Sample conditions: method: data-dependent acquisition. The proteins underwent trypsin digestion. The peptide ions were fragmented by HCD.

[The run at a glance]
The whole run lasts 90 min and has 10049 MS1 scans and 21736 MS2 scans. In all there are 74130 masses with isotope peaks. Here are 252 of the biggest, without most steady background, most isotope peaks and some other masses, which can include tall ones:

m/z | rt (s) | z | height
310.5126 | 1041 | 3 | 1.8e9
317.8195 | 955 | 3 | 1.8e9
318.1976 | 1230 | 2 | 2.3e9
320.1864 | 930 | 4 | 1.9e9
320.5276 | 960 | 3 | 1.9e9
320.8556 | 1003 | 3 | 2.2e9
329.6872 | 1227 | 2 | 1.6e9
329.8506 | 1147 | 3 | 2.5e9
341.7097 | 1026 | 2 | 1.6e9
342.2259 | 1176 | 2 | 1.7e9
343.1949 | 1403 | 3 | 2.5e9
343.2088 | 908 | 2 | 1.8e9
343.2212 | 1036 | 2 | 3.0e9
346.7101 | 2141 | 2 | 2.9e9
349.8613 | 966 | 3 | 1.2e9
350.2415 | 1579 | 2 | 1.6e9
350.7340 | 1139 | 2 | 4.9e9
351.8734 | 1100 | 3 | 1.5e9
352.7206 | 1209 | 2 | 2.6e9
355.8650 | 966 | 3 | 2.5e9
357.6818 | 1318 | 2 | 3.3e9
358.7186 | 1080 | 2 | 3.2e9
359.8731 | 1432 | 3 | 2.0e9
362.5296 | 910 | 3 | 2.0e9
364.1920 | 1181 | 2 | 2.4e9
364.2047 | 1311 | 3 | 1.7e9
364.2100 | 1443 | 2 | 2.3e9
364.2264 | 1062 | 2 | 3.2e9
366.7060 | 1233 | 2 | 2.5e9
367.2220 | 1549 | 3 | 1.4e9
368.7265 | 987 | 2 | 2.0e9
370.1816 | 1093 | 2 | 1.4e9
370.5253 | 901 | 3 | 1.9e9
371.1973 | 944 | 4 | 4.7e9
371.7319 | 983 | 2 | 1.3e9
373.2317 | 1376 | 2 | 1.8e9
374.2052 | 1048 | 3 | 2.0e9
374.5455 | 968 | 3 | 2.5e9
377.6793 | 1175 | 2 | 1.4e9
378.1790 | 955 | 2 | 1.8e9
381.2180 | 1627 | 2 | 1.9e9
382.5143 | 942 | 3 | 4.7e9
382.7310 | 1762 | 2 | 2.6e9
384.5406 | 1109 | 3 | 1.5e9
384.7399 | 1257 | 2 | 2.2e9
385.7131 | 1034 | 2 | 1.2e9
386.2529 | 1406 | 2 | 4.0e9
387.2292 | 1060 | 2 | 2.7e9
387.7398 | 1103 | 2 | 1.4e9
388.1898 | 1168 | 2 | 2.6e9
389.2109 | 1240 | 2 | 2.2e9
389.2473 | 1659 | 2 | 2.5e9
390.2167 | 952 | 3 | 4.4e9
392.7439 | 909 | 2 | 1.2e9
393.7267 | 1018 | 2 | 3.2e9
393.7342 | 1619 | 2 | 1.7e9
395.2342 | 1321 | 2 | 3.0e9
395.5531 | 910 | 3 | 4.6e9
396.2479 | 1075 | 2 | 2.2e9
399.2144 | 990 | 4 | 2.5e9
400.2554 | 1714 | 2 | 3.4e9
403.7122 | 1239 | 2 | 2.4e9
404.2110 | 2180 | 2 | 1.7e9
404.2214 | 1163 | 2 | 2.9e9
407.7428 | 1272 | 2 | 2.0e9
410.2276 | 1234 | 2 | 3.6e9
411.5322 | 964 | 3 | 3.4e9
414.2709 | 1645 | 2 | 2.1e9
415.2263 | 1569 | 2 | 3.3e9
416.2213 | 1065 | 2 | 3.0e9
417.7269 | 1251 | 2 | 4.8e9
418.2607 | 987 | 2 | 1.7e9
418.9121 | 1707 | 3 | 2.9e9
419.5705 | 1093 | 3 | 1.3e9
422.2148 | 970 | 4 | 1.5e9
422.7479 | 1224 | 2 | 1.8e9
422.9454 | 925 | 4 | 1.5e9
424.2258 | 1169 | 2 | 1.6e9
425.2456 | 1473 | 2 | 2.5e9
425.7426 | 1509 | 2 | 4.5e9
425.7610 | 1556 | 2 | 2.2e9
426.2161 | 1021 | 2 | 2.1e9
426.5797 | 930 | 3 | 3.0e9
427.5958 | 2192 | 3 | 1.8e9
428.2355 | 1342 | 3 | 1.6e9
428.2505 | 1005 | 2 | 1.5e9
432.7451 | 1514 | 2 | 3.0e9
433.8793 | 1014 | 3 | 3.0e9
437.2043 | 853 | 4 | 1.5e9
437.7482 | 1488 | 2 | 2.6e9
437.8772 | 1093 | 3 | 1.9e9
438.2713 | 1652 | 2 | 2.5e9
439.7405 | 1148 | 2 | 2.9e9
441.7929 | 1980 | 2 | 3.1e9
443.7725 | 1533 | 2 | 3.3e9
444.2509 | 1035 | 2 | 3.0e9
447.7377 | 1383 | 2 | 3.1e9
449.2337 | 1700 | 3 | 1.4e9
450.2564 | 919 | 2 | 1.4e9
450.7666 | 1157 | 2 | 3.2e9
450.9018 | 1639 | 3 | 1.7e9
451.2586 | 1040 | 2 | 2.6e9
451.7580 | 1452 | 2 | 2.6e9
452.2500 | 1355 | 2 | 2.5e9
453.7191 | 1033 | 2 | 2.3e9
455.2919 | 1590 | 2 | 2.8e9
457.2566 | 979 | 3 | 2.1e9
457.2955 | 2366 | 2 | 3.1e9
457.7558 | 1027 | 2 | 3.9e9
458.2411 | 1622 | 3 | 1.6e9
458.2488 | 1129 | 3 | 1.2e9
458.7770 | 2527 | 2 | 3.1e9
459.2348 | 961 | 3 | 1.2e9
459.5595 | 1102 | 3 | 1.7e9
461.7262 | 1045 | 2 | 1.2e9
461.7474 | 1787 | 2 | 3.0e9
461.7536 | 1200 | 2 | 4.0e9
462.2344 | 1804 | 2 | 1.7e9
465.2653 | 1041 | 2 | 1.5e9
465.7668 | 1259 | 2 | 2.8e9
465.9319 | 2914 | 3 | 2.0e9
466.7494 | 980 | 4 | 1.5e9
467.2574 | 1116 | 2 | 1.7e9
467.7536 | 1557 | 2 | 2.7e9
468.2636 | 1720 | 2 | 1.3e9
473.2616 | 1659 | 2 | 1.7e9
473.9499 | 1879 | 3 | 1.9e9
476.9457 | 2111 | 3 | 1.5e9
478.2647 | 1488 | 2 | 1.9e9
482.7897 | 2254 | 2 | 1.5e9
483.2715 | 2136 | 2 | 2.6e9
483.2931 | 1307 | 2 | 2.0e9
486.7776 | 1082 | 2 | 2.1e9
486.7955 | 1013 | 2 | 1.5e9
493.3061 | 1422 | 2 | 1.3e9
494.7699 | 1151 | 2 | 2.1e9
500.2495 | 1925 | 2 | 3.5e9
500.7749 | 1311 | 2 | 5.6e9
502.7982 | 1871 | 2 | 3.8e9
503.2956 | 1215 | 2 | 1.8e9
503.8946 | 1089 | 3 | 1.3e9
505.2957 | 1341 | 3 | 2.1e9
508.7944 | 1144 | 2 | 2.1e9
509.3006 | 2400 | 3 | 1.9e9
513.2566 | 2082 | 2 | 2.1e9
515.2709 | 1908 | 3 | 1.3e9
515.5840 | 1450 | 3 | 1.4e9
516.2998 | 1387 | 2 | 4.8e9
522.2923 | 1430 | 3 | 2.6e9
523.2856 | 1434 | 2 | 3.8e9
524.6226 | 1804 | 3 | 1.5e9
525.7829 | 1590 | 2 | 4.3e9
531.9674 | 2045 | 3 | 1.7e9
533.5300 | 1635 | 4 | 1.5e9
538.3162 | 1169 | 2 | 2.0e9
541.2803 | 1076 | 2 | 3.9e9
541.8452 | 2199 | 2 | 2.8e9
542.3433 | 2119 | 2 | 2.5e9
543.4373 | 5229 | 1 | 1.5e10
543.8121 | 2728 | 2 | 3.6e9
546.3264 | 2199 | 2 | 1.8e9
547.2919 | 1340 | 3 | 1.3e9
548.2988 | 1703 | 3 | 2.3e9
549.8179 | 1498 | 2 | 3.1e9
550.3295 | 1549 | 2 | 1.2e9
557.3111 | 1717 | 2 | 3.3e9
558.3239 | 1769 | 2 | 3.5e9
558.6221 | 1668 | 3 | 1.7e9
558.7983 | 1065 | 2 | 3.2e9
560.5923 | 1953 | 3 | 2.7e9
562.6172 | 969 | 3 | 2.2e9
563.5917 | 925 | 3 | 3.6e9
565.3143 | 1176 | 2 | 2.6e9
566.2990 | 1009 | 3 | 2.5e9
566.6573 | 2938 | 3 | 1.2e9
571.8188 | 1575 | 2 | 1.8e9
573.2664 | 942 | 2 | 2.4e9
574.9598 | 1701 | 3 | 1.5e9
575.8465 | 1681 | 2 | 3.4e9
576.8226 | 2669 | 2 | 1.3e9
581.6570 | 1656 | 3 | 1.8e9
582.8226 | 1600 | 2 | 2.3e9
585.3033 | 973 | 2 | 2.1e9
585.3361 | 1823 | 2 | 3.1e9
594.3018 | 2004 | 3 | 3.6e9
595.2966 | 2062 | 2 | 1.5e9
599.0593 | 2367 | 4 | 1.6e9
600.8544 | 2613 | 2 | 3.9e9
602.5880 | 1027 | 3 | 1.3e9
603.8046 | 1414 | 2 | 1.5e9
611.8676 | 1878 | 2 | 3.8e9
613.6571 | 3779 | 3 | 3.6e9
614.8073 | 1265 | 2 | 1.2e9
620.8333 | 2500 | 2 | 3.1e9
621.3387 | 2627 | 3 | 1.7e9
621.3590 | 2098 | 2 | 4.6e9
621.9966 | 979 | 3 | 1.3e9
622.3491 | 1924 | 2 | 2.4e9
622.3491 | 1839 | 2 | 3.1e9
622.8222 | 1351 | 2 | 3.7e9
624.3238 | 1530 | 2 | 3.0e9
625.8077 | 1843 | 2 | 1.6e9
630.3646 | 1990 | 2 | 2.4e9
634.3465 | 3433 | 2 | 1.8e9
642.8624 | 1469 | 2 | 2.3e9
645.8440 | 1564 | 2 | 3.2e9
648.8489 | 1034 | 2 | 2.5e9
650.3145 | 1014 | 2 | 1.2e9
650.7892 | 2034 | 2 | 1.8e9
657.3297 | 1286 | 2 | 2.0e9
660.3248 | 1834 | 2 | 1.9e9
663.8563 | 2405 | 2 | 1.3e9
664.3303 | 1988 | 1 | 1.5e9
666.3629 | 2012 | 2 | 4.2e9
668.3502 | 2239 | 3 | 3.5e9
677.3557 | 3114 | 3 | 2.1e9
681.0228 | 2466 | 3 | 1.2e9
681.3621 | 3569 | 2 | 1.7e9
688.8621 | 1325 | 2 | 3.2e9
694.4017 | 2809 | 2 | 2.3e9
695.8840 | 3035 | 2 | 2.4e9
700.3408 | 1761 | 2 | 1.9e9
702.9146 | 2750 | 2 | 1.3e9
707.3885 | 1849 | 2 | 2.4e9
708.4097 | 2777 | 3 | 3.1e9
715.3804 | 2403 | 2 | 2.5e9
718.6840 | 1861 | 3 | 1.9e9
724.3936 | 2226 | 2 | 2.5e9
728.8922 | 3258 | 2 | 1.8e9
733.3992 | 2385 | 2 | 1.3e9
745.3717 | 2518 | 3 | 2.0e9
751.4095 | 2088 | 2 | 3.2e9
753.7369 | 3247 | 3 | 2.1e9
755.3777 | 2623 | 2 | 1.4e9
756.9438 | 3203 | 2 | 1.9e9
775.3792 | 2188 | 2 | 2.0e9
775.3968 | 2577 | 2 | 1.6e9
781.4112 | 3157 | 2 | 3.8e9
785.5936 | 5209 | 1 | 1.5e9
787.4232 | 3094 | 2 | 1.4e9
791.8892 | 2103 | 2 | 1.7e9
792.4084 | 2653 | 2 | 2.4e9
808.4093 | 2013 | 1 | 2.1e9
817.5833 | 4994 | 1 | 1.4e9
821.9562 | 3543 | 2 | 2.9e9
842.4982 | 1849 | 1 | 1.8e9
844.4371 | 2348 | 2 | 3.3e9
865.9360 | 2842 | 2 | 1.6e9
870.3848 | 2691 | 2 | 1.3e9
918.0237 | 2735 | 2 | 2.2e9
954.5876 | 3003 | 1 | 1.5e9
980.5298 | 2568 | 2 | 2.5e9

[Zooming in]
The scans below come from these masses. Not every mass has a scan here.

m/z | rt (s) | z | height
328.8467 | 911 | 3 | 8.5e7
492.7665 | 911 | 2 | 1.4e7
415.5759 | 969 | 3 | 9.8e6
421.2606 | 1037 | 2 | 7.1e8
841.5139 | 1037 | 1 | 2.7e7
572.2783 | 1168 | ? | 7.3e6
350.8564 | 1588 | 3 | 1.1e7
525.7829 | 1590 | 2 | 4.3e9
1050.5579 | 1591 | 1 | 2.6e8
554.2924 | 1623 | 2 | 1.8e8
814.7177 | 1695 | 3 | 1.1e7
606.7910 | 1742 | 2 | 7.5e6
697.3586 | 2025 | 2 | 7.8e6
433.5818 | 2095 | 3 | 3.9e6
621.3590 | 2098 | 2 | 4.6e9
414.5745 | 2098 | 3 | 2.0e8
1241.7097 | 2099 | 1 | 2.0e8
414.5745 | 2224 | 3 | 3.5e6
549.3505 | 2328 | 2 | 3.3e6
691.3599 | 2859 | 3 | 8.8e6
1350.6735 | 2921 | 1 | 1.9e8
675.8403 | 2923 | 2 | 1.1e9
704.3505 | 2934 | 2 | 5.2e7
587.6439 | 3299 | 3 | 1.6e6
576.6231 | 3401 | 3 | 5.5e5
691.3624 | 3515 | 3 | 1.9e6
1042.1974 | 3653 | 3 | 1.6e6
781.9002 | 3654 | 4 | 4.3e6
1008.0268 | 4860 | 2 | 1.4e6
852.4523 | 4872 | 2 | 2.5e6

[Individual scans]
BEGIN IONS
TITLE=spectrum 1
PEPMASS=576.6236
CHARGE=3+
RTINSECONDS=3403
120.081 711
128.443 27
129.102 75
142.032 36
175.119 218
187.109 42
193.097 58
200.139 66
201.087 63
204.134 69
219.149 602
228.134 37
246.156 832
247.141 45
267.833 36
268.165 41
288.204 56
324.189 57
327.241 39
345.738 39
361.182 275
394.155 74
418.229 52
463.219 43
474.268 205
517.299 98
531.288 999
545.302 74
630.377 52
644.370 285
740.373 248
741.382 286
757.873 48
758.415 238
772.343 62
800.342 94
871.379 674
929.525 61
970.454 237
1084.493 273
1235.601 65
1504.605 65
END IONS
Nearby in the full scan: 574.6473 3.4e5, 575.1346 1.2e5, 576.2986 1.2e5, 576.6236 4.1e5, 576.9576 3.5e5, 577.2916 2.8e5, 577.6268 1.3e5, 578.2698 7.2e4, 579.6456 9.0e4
Peptide candidates:
1. FVESVDVAVNLGIDAR, carrying an aluminium ion in place of three protons (+23.958 Da) at an undetermined site (prob. 90%)
Labelled peaks:
120.081: F immonium
175.119: y1
187.109: SV internal
200.139: NL-CO internal
219.149: a2
228.134: NL internal
246.156: y2
247.141: b2
361.182: y3
463.219: b4
474.268: y4
531.288: y5
644.370: y6
741.382: y7-NH3
758.415: y7
772.343: a7
800.342: b7
871.379: b8
970.454: b9
1084.493: b10

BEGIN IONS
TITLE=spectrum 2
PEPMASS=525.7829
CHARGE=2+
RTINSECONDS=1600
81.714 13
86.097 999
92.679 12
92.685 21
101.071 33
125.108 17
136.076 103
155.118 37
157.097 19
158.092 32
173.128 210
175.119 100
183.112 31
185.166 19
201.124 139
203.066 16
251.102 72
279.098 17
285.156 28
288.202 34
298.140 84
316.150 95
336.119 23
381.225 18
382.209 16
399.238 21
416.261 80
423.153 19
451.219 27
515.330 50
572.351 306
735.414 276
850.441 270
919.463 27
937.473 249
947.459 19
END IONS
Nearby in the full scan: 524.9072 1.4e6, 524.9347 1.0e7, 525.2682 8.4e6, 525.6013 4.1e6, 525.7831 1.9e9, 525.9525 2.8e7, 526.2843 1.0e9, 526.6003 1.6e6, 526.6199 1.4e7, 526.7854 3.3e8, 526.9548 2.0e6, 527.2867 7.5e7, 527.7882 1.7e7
Peptide candidates:
1. LSDYGVQLR (prob. 99%)
Labelled peaks:
86.097: L/I immonium
101.071: Q immonium
136.076: Y immonium
157.097: GV internal
158.092: y1-NH3
173.128: a2
175.119: y1
183.112: b2-H2O
201.124: b2
203.066: SD internal
251.102: DY-CO internal
279.098: DY internal
285.156: GVQ internal
288.202: y2
298.140: b3-H2O
316.150: b3
336.119: DYG internal
399.238: y3-NH3
416.261: y3
423.153: SDYG internal
515.330: y4
572.351: y5
735.414: y6
850.441: y7
919.463: y8-H2O
937.473: y8

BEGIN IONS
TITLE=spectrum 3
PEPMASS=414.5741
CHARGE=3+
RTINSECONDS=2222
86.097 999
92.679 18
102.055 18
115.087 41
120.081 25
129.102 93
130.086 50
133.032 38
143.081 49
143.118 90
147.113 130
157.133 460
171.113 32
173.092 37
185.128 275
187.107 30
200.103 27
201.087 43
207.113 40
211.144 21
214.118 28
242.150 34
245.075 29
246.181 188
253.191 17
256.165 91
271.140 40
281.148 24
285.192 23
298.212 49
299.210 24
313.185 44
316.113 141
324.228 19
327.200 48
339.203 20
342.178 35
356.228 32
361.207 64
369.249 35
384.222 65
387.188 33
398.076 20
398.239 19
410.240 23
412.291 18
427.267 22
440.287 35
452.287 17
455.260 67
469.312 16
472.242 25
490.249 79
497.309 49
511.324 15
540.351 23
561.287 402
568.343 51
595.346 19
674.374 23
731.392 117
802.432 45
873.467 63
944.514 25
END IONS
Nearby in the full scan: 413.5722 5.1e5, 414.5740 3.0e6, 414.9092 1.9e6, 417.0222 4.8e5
Peptide candidates:
1. AILAAAGIAEDVK (prob. 99%)
Labelled peaks:
86.097: L/I immonium
102.055: E immonium
115.087: AA-CO internal
129.102: y1-H2O
130.086: y1-NH3
143.081: AA internal
143.118: GI-CO internal
147.113: y1
157.133: a2
171.113: GI internal
173.092: AE-CO internal
185.128: b2
200.103: AAG internal
201.087: AE internal
214.118: AAA internal
242.150: AGI internal
245.075: ED internal
246.181: y2
256.165: LAA internal
271.140: AAAG internal
281.148: y5^2+
298.212: b3
313.185: AAGI internal
316.113: AED internal
327.200: LAAA internal
361.207: y3
369.249: b4
412.291: a5
440.287: b5
472.242: y4-H2O
490.249: y4
511.324: b6
540.351: a7
561.287: y5
568.343: b7
674.374: y6
731.392: y7
802.432: y8
873.467: y9

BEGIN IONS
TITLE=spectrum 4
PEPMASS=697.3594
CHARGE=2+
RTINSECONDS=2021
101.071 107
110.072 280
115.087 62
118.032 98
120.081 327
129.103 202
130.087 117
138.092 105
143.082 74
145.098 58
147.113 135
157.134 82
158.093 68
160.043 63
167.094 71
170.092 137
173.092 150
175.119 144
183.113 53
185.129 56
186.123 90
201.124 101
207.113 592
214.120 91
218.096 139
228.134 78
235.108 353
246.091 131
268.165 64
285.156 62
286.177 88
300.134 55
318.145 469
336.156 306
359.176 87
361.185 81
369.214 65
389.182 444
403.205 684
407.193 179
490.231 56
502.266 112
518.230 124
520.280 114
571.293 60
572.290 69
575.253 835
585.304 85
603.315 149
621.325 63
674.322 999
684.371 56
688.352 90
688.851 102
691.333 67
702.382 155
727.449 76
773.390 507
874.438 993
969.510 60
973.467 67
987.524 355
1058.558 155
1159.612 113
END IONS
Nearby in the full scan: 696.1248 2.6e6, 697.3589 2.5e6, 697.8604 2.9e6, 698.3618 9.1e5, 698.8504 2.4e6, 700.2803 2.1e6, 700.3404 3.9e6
Peptide candidates:
1. SFTALTVVGDGNGR (prob. 99%)
Labelled peaks:
120.081: F immonium
145.098: TA-CO internal
157.134: AL-CO internal
158.093: y1-NH3
173.092: TA internal
175.119: y1
183.113: TV-H2O internal
185.129: AL internal
201.124: TV internal
207.113: a2
235.108: b2
268.165: TAL-H2O internal
286.177: TAL internal
318.145: b3-H2O
336.156: b3
389.182: b4-H2O
403.205: y4
407.193: b4
502.266: b5-H2O
518.230: y5
520.280: b5
575.253: y6
603.315: b6-H2O
621.325: b6
674.322: y7
688.352: precursor-H2O^2+
688.851: precursor-NH3^2+
702.382: b7-H2O
773.390: y8
874.438: y9
969.510: y10-H2O
987.524: y10
1058.558: y11
1159.612: y12

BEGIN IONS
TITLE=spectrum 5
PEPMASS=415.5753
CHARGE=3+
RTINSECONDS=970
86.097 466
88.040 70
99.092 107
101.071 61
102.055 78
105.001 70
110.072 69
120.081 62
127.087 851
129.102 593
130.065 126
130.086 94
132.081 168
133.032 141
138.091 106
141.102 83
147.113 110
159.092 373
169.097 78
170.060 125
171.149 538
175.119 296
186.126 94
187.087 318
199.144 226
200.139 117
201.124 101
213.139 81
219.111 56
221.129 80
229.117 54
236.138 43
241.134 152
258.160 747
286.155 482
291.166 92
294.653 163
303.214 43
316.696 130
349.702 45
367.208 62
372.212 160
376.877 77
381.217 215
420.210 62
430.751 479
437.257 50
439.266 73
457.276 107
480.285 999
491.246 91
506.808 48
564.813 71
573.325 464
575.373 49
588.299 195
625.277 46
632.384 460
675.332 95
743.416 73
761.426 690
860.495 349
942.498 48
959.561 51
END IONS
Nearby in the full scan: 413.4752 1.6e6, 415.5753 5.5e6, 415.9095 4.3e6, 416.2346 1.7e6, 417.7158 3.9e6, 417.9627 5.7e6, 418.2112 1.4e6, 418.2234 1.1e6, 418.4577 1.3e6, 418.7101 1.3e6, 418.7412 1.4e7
Peptide candidates:
1. VWVVEGSK(+57.02)KR (prob. 70%)
Labelled peaks:
102.055: E immonium
159.092: W immonium
171.149: VV-CO internal
175.119: y1
199.144: VV internal
201.124: VE-CO internal
229.117: VE internal
258.160: a2
286.155: b2
303.214: y2
316.696: y5^2+
372.212: y6-H2O^2+
381.217: y6^2+
430.751: y7^2+
480.285: y8^2+
564.813: y9-NH3^2+
573.325: y9^2+
632.384: y5
743.416: y6-H2O
761.426: y6
860.495: y7
942.498: b8
959.561: y8

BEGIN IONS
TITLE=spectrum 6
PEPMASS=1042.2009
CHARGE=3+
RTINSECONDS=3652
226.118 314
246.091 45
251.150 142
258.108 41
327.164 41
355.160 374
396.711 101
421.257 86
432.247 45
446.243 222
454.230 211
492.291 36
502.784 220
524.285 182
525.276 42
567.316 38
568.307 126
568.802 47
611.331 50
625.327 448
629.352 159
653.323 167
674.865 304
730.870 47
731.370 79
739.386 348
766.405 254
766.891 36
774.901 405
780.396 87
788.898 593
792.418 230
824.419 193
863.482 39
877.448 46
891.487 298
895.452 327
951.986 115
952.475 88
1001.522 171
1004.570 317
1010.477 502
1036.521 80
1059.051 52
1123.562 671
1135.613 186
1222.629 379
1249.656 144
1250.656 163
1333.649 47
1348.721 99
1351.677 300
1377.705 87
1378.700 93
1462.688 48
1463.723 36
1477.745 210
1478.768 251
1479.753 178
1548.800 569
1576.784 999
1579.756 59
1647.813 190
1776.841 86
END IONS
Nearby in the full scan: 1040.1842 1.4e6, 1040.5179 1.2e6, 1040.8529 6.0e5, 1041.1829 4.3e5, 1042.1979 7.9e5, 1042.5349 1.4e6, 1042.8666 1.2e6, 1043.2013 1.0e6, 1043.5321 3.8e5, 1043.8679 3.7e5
Peptide candidates:
1. LHK(+42.01)AHYVLMNVEAPQEVIDELETTFR (prob. 85%)
Labelled peaks:
226.118: PQ internal
246.091: MN internal
251.150: b2
258.108: QE internal
327.164: y5^2+
355.160: PQE internal
396.711: b6^2+
421.257: b3
446.243: b7^2+
454.230: PQEV internal
492.291: b4
502.784: b8^2+
524.285: y4
567.316: PQEVI internal
568.307: b9^2+
611.331: b5-H2O
625.327: b10^2+
629.352: b5
653.323: y5
674.865: b11^2+
730.870: b12-NH3^2+
731.370: y12-H2O^2+
739.386: b12^2+
766.405: y6
774.901: b13^2+
780.396: y13-NH3^2+
788.898: y13^2+
792.418: b6
824.419: y14^2+
877.448: y7-H2O
891.487: b7
895.452: y7
951.986: b16^2+
1001.522: b17^2+
1004.570: b8
1010.477: y8
1036.521: precursor-NH3^3+
1123.562: y9
1135.613: b9
1222.629: y10
1249.656: b10
1250.656: b10 13C
1333.649: y11-H2O
1348.721: b11
1351.677: y11
1462.688: y12-NH3
1477.745: b12
1479.753: y12
1548.800: b13
1576.784: y13
1647.813: y14
1776.841: y15

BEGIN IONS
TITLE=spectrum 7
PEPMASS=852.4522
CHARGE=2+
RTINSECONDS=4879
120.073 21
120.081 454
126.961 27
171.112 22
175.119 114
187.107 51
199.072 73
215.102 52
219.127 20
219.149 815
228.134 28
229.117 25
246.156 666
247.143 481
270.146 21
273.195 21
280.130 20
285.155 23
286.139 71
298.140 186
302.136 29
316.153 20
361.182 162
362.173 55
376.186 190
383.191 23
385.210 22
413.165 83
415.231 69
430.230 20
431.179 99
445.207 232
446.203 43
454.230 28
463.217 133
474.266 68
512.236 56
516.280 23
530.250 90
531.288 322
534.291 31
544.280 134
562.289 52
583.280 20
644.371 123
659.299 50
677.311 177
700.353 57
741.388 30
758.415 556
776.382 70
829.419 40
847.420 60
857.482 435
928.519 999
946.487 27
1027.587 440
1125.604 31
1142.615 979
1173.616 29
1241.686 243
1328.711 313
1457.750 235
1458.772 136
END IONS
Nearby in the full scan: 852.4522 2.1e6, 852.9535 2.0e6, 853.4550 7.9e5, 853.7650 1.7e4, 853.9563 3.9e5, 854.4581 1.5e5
Against scan 1, this peptide measures about 23.96 Da lighter. The peaks in common include scan 1's b4, y1, y2, y3, y4, y5, y6 and y7. Moved by the same mass: that scan's b7 to 776.382, b8 to 847.420, b9 to 946.487.
Peptide candidates:
1. FVESVDVAVNLGIDAR (prob. 99%)
Labelled peaks:
120.081: F immonium
171.112: VA internal
175.119: y1
187.107: SV internal
215.102: VD internal
219.149: a2
228.134: NL internal
229.117: VE internal
246.156: y2
247.143: b2
285.155: AVN internal
286.139: DVA internal
302.136: SVD internal
361.182: y3
376.186: b3
385.210: VDVA internal
431.179: ESVD internal
445.207: b4-H2O
463.217: b4
474.266: y4
531.288: y5
534.291: a5
544.280: b5-H2O
562.289: b5
644.371: y6
659.299: b6-H2O
677.311: b6
741.388: y7-NH3
758.415: y7
776.382: b7
847.420: b8
857.482: y8
928.519: y9
946.487: b9
1027.587: y10
1142.615: y11
1173.616: b11
1241.686: y12
1328.711: y13
1457.750: y14

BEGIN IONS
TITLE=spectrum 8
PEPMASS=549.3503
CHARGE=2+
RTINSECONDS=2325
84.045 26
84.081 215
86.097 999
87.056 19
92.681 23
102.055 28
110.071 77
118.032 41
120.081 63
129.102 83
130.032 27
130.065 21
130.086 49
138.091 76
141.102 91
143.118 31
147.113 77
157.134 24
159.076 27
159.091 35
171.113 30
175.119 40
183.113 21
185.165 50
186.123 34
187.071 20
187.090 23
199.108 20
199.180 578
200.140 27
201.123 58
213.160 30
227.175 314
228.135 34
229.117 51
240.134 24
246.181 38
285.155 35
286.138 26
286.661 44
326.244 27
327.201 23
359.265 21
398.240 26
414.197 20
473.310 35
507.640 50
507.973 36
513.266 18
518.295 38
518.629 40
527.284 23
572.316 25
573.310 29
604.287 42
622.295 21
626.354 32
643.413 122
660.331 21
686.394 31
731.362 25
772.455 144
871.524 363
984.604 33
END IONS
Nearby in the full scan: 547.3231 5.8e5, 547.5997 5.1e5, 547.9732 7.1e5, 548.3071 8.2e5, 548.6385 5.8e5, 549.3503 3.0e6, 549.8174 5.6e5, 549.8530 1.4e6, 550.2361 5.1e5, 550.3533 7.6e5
Peptide candidates:
1. IIVEGINLVK (prob. 99%)
Labelled peaks:
84.045: E-H2O immonium
84.081: K-NH3 immonium
86.097: L/I immonium
87.056: N immonium
102.055: E immonium
129.102: y1-H2O
130.086: y1-NH3
143.118: GI-CO internal
147.113: y1
159.076: EG-CO internal
171.113: GI internal
185.165: IV-CO internal
187.071: EG internal
199.180: a2
200.140: IN-CO internal
201.123: VE-CO internal
213.160: IV internal
227.175: b2
228.135: IN internal
229.117: VE internal
246.181: y2
285.155: GIN internal
286.138: VEG internal
326.244: b3
327.201: NLV internal
359.265: y3
398.240: GINL internal
414.197: EGIN internal
473.310: y4
643.413: y6
772.455: y7
871.524: y8
984.604: y9

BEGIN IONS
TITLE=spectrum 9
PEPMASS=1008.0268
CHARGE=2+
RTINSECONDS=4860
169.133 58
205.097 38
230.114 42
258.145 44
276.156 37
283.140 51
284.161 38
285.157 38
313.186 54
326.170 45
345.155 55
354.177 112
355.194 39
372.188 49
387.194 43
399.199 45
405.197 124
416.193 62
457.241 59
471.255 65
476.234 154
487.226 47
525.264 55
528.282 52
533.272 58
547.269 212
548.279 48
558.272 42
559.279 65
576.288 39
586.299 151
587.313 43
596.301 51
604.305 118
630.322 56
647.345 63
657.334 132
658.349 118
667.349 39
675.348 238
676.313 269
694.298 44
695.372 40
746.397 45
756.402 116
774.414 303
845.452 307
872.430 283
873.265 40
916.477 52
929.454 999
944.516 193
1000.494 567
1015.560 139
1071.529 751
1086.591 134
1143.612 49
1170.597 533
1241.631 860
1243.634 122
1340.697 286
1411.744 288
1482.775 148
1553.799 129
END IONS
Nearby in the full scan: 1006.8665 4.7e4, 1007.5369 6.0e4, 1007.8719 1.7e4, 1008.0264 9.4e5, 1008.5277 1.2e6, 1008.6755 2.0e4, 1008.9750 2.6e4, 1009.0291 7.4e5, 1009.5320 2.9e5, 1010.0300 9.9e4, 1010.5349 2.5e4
Peptide candidates:
1. FGVSAAAAVAVAAGPVEAAEEK (prob. 99%)
Labelled peaks:
205.097: b2
230.114: SAA internal
258.145: y2-H2O
276.156: y2
285.157: AAAA internal
313.186: AAAV internal
326.170: PVE internal
405.197: y3
476.234: y4
533.272: b6
547.269: y5
586.299: b7-H2O
604.305: b7
647.345: a8
657.334: b8-H2O
675.348: b8
676.313: y6
756.402: b9-H2O
774.414: b9
845.452: b10
872.430: y8
929.454: y9
944.516: b11
1000.494: y10
1015.560: b12
1071.529: y11
1086.591: b13
1143.612: b14
1170.597: y12
1241.631: y13
1340.697: y14
1411.744: y15
1482.775: y16
1553.799: y17

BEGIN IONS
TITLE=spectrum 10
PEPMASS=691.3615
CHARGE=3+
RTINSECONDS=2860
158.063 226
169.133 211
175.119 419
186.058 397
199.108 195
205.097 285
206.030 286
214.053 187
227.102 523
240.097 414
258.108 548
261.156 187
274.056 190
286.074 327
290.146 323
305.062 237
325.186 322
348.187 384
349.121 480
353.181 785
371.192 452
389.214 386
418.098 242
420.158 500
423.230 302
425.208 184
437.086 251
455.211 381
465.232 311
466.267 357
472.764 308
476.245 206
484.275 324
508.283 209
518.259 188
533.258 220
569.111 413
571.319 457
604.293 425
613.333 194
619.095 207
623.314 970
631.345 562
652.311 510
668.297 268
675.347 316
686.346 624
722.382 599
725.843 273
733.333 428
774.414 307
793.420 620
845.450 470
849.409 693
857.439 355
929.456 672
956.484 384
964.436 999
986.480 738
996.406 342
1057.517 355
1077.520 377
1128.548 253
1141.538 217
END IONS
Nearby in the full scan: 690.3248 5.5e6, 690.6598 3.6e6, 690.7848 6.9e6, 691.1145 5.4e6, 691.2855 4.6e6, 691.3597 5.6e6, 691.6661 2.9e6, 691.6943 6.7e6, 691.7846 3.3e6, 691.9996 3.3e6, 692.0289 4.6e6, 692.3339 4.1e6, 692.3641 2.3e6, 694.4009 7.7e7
Peptide candidates:
1. FGVSAAAAVAVAAGPVEAAE(+57.02)EK (prob. 35%)
2. FGVSAAAAVAVAAGPVEAAEE(+57.02)K (prob. 35%)
Positional isomers that this scan does not fully resolve.
Labelled peaks for the leading candidate:
205.097: b2
465.232: y8^2+
533.258: y4
604.293: y5
675.347: b8
733.333: y6
774.414: b9
845.450: b10
929.456: y8
986.480: y9
1057.517: y10
1128.548: y11

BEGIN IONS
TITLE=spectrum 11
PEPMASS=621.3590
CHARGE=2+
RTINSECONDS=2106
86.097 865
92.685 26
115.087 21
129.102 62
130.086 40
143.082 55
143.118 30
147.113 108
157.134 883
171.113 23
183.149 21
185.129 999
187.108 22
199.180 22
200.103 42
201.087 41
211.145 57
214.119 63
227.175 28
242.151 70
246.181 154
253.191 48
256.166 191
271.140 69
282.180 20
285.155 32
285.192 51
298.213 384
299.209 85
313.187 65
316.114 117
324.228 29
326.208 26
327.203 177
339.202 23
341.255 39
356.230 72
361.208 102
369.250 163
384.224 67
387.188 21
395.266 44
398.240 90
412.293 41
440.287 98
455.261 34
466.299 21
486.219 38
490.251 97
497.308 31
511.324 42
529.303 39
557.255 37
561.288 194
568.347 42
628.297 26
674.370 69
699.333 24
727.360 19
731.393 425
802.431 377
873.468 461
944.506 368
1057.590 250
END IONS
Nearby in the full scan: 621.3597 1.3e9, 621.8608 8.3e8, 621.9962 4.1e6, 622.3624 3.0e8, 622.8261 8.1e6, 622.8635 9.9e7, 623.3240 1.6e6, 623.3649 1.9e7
Same neutral mass as scan 3, in a different charge state, but 2 min earlier. Shared peaks include that scan's y2, y3, y4, y5, y6, y7, y8 and y9.
Peptide candidates:
1. AILAAAGIAEDVK (prob. 99%)
Labelled peaks:
86.097: L/I immonium
115.087: AA-CO internal
129.102: y1-H2O
130.086: y1-NH3
143.082: AA internal
143.118: GI-CO internal
147.113: y1
157.134: a2
171.113: GI internal
185.129: b2
199.180: IL-CO internal
200.103: AAG internal
201.087: AE internal
214.119: AAA internal
227.175: IL internal
242.151: AGI internal
246.181: y2
256.166: LAA internal
271.140: AAAG internal
298.213: b3
313.187: AAGI internal
316.114: AED internal
327.203: LAAA internal
341.255: a4
361.208: y3
369.250: b4
412.293: a5
440.287: b5
490.251: y4
511.324: b6
529.303: y11^2+
561.288: y5
568.347: b7
674.370: y6
731.393: y7
802.431: y8
873.468: y9
944.506: y10
1057.590: y11

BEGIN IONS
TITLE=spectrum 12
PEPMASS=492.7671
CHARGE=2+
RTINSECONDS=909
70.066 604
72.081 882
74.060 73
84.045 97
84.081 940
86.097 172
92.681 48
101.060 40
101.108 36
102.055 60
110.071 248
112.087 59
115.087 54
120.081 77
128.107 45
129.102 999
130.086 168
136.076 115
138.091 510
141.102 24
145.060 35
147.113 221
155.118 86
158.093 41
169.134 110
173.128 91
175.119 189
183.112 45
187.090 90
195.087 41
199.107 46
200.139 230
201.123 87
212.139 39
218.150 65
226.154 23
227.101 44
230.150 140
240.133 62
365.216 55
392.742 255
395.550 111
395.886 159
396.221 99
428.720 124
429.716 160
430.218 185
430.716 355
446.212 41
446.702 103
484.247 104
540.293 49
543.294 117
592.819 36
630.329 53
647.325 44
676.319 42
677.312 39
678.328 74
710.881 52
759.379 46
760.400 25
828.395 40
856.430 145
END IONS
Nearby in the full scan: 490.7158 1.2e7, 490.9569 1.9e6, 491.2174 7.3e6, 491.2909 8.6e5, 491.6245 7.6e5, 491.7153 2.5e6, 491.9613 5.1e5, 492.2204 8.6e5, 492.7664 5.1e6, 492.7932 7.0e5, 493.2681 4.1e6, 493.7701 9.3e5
Peptide candidates:
1. KPEAGHFAK (prob. 85%)
Labelled peaks:
70.066: P immonium
84.045: E-H2O immonium
84.081: K-NH3 immonium
101.108: a1
102.055: E immonium
110.071: H immonium
120.081: F immonium
129.102: y1-H2O
130.086: y1-NH3
147.113: y1
200.139: y2-H2O
201.123: y2-NH3
218.150: y2
226.154: b2
365.216: y3
428.720: y8^2+
484.247: precursor-NH3^2+
630.329: y6
759.379: y7
856.430: y8

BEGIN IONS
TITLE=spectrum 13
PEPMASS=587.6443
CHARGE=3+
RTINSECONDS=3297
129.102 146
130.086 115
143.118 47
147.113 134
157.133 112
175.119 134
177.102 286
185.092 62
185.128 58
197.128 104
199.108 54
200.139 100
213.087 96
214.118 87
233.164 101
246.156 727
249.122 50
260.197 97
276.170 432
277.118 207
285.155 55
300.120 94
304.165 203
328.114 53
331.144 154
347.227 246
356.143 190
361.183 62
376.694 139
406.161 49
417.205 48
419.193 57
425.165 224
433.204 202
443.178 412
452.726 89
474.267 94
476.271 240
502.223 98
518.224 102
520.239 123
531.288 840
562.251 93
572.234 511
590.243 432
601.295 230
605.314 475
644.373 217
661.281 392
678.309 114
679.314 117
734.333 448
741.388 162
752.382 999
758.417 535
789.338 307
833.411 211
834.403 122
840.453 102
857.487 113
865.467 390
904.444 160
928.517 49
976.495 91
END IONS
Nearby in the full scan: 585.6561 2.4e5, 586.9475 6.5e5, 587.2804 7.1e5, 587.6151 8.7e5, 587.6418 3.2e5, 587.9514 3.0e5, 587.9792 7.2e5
Compared with scan 7, the neutral mass is about 57.02 Da heavier. The peaks in common include that scan's y2, y3, y4, y5, y6, y7, y8 and y9. Shifted by that mass: scan 7's b2 to 304.165, b3 to 433.204, b4 to 520.239, b6 to 734.333, b7 to 833.411.
Peptide candidates:
1. (+57.02)-FVESVDVAVNLGIDAR (prob. 65%)
Labelled peaks:
175.119: y1
177.102: a1
214.118: VN internal
246.156: y2
276.170: a2
285.155: AVN internal
304.165: b2
361.183: y3
433.204: b3
474.267: y4
520.239: b4
531.288: y5
601.295: b5-H2O
644.373: y6
734.333: b6
741.388: y7-NH3
758.417: y7
833.411: b7
840.453: y8-NH3
857.487: y8
904.444: b8
928.517: y9

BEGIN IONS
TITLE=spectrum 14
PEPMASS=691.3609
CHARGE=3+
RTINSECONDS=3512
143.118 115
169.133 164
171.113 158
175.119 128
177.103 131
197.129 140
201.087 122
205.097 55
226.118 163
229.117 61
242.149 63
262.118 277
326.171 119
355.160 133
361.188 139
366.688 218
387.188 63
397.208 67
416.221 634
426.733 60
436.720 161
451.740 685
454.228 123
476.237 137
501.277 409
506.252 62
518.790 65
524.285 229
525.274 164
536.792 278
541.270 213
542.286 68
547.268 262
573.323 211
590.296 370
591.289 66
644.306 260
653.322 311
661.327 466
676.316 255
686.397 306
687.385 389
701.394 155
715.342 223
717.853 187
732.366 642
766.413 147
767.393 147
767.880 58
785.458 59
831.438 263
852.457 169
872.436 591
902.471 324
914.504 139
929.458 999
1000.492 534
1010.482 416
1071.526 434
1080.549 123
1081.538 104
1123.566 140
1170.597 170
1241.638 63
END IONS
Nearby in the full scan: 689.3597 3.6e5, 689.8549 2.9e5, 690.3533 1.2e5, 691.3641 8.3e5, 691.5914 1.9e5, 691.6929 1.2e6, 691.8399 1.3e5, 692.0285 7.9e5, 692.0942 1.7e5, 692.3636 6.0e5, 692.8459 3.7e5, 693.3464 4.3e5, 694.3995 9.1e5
Against scan 9, the neutral mass is about 57.02 Da heavier. The peaks in common include scan 9's y5, y6, y8, y9, y10, y11, y12 and y13. Shifted by that mass: scan 9's b2 to 262.118, b6 to 590.296, b7 to 661.327, b8 to 732.366, b9 to 831.438.
Peptide candidates:
1. (+57.02)-FGVSAAAAVAVAAGPVEAAEEK (prob. 75%)
Labelled peaks:
143.118: AV-CO internal
169.133: PV-CO internal
171.113: AV internal
177.103: a1
197.129: PV internal
201.087: EA internal
205.097: b1
226.118: AGP internal
229.117: VE internal
242.149: AAV internal
262.118: b2
326.171: PVE internal
361.188: b3
387.188: y3-H2O
397.208: PVEA internal
436.720: y8^2+
476.237: y4
547.268: y5
590.296: b6
661.327: b7
676.316: y6
732.366: b8
831.438: b9
872.436: y8
902.471: b10
929.458: y9
1000.492: y10
1071.526: y11
1170.597: y12
1241.638: y13

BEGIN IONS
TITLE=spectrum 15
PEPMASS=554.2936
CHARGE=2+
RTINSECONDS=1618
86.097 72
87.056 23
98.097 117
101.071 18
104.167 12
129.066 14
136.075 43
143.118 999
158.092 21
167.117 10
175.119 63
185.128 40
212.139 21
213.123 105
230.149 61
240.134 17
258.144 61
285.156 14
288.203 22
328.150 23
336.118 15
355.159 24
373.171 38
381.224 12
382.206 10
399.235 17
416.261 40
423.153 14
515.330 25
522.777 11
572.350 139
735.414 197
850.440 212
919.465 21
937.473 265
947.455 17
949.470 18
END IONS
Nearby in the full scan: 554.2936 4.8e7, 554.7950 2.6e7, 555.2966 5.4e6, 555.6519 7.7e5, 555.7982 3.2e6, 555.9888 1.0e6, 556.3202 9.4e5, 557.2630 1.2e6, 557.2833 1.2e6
Relative to scan 2, the neutral mass is about 57.02 Da heavier. Recurring here: scan 2's y1, y2, y3, y4, y5, y6, y7 and y8. Moved by the same mass: scan 2's b2 to 258.144, b3 to 373.171.
Peptide candidates:
1. (+57.02)-LSDYGVQLR (prob. 80%)
Labelled peaks:
86.097: L/I immonium
101.071: Q immonium
136.075: Y immonium
143.118: a1
158.092: y1-NH3
175.119: y1
230.149: a2
240.134: b2-H2O
258.144: b2
285.156: GVQ internal
288.203: y2
336.118: DYG internal
355.159: b3-H2O
373.171: b3
399.235: y3-NH3
416.261: y3
423.153: SDYG internal
515.330: y4
572.350: y5
735.414: y6
850.440: y7
919.465: y8-H2O
937.473: y8

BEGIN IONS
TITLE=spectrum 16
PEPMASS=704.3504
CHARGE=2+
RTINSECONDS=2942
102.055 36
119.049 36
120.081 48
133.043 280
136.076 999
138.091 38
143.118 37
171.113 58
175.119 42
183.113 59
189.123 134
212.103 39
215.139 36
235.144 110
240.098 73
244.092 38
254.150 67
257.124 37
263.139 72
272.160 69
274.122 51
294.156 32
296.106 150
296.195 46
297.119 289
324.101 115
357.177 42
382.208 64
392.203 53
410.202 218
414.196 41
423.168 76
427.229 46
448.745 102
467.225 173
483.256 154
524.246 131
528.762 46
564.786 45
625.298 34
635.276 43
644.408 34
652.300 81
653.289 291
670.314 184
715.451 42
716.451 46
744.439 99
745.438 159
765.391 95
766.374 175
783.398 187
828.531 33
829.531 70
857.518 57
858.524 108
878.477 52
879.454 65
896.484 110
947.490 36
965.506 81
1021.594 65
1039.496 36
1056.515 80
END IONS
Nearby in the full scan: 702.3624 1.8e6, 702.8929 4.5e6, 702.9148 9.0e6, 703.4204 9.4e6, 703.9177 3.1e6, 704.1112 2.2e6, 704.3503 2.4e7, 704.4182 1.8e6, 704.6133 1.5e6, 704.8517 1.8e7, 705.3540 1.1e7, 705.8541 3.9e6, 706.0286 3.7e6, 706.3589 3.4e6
Peptide candidates: unknown

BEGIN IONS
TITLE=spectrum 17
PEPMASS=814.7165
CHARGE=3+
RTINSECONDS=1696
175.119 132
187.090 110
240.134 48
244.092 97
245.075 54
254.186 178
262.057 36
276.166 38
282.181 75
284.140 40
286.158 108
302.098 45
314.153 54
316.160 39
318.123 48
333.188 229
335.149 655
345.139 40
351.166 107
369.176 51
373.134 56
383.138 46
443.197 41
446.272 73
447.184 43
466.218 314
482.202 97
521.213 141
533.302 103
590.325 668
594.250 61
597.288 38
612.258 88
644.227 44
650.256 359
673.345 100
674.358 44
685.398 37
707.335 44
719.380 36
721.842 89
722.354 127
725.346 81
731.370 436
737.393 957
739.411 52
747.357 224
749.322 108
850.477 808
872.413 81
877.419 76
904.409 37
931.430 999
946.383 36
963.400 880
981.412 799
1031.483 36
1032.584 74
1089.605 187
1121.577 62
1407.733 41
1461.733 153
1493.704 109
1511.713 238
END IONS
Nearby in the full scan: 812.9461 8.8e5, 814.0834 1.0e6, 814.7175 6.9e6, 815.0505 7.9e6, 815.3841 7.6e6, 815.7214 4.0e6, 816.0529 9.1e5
Peptide candidates: none found

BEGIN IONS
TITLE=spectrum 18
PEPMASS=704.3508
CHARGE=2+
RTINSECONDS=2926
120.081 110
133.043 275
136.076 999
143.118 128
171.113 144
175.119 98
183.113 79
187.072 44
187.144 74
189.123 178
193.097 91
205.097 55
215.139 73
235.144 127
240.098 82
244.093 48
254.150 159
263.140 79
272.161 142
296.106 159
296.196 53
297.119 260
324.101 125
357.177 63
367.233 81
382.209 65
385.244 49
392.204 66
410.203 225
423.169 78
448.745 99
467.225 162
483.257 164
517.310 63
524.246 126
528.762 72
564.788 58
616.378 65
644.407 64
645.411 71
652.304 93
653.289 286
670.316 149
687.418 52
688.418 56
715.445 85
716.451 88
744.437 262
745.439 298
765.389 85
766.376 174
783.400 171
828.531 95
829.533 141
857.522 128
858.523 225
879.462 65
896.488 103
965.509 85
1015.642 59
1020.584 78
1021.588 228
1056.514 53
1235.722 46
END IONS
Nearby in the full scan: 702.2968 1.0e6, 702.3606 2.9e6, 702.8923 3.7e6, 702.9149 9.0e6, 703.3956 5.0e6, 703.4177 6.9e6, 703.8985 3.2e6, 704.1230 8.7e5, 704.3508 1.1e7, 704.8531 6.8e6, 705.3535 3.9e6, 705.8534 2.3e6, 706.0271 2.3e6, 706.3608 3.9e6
Peptide candidates: unknown

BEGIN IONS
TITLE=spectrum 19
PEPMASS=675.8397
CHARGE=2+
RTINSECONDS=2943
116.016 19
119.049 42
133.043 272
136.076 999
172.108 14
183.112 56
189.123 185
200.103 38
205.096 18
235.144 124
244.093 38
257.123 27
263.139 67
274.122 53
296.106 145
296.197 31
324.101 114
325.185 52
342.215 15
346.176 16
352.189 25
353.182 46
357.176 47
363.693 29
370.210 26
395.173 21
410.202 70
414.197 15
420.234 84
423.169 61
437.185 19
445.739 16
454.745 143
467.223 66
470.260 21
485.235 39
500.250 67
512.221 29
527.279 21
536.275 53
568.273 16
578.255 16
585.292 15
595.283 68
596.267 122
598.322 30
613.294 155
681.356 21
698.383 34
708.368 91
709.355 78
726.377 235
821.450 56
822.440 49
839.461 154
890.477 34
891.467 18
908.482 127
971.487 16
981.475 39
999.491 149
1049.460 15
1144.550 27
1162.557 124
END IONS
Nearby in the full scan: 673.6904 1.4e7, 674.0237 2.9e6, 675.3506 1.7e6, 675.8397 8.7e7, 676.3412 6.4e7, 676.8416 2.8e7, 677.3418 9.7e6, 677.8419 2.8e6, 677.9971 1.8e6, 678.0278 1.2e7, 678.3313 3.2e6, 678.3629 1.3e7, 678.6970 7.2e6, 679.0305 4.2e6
Peptide candidates:
1. QAGLGGEIIC(+57.02)YVA (prob. 85%)
2. QAGLGGEILC(+57.02)YVA (prob. 10%)
The I/L forms fit the peaks equally well.
Labelled peaks for the leading candidate:
133.043: C(cam) immonium
136.076: Y immonium
172.108: a2
189.123: y2
200.103: b2
235.144: YV-CO internal
244.093: GGE internal
257.123: b3
263.139: YV internal
274.122: IC(+57.02) internal
296.106: C(+57.02)Y-CO internal
324.101: C(+57.02)Y internal
342.215: a4
352.189: y3
353.182: b4-NH3
357.176: LGGE internal
370.210: b4
410.202: b5-NH3
423.169: C(+57.02)YV internal
437.185: IC(+57.02)Y internal
467.223: b6-NH3
512.221: y4
595.283: b7-H2O
596.267: b7-NH3
613.294: b7
698.383: a8
708.368: b8-H2O
709.355: b8-NH3
726.377: b8
821.450: b9-H2O
822.440: b9-NH3
839.461: b9
981.475: y9
999.491: b10
1144.550: b11-H2O
1162.557: b11

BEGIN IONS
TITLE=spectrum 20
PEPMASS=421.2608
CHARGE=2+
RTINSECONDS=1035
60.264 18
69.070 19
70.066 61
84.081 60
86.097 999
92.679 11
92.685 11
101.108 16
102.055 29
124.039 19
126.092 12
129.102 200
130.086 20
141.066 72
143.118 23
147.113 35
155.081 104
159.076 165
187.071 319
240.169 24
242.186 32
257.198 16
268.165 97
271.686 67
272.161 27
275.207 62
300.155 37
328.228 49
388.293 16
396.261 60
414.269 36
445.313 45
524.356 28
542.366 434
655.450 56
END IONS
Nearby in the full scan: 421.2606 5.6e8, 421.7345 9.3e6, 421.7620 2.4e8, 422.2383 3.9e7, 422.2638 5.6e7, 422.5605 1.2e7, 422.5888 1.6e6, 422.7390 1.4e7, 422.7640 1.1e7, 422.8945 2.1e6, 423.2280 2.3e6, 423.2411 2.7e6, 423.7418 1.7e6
Peptide candidates:
1. GEIPGLKK (prob. 99%)
Labelled peaks:
70.066: P immonium
84.081: K-NH3 immonium
86.097: L/I immonium
101.108: K immonium
102.055: E immonium
129.102: y1-H2O
130.086: y1-NH3
147.113: y1
155.081: PG internal
159.076: a2
187.071: b2
242.186: LK internal
257.198: y2-H2O
268.165: IPG internal
271.686: y5^2+
272.161: a3
275.207: y2
300.155: b3
328.228: y6^2+
388.293: y3
396.261: PGLK internal
445.313: y4
542.366: y5
655.450: y6

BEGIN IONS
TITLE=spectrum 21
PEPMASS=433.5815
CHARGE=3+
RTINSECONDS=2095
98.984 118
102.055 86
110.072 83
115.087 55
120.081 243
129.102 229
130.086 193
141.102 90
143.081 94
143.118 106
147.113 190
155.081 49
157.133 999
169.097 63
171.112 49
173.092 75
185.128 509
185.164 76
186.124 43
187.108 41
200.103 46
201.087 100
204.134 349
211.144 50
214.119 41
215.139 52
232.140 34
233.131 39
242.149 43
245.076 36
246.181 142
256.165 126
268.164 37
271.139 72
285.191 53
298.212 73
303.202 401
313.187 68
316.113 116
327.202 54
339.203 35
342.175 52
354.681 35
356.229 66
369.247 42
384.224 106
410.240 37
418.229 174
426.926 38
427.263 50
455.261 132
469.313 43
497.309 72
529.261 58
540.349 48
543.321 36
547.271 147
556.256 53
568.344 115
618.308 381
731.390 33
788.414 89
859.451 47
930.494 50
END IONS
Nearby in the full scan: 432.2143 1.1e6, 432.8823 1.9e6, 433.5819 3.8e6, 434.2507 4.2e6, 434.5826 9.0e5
Against scan 11, this peptide measures about 57.02 Da heavier. Shared peaks include scan 11's b2, b3, b4, b7, y1 and y2. Moved by the same mass: that scan's y3 to 418.229, y4 to 547.271, y5 to 618.308, y6 to 731.390, y7 to 788.414.
Peptide candidates:
1. AILAAAGIAED(+57.02)VK (prob. 65%)
2. AILAAAGIAEDVK(+57.02) (prob. 5%)
Positional isomers that this scan does not fully resolve.
Labelled peaks for the leading candidate:
102.055: E immonium
115.087: AA-CO internal
129.102: y1-H2O
130.086: y1-NH3
143.081: AA internal
143.118: GI-CO internal
147.113: y1
157.133: a2
171.112: GI internal
173.092: AE-CO internal
185.128: b2
200.103: AAG internal
201.087: AE internal
214.119: AAA internal
242.149: AGI internal
246.181: y2
256.165: LAA internal
271.139: AAAG internal
298.212: b3
313.187: AAGI internal
327.202: LAAA internal
369.247: b4
418.229: y3
529.261: y4-H2O
540.349: a7
547.271: y4
568.344: b7
618.308: y5
731.390: y6
788.414: y7
859.451: y8
930.494: y9

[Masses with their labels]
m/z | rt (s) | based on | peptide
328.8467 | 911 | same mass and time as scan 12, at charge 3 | KPEAGHFAK
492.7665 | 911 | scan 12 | KPEAGHFAK
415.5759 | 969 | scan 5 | VWVVEGSK(+57.02)KR (uncertain)
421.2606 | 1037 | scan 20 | GEIPGLKK
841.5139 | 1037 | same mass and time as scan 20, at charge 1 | GEIPGLKK
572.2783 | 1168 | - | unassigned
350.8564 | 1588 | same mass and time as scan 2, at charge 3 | LSDYGVQLR
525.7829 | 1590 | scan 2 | LSDYGVQLR
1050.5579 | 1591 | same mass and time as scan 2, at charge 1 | LSDYGVQLR
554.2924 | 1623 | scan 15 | (+57.02)-LSDYGVQLR (uncertain)
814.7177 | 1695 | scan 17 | unassigned
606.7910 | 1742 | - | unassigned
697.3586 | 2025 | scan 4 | SFTALTVVGDGNGR
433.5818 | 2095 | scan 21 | AILAAAGIAED(+57.02)VK (uncertain)
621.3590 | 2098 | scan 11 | AILAAAGIAEDVK
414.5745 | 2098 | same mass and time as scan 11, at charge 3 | AILAAAGIAEDVK
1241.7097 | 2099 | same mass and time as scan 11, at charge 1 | AILAAAGIAEDVK
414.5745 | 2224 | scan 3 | AILAAAGIAEDVK
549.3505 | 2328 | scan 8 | IIVEGINLVK
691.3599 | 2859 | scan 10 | FGVSAAAAVAVAAGPVEAAE(+57.02)EK (only a guess)
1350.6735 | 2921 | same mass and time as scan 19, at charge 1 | QAGLGGEIIC(+57.02)YVA
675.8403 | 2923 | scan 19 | QAGLGGEIIC(+57.02)YVA
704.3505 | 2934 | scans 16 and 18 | unassigned
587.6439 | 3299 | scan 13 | (+57.02)-FVESVDVAVNLGIDAR (uncertain)
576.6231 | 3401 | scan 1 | FVESVDVAVNLGIDAR + an aluminium ion in place of three protons (+23.958 Da) (site open)
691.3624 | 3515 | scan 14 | (+57.02)-FGVSAAAAVAVAAGPVEAAEEK (uncertain)
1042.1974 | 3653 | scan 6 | LHK(+42.01)AHYVLMNVEAPQEVIDELETTFR
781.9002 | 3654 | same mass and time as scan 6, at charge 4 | LHK(+42.01)AHYVLMNVEAPQEVIDELETTFR
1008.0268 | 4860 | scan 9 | FGVSAAAAVAVAAGPVEAAEEK
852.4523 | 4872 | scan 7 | FVESVDVAVNLGIDAR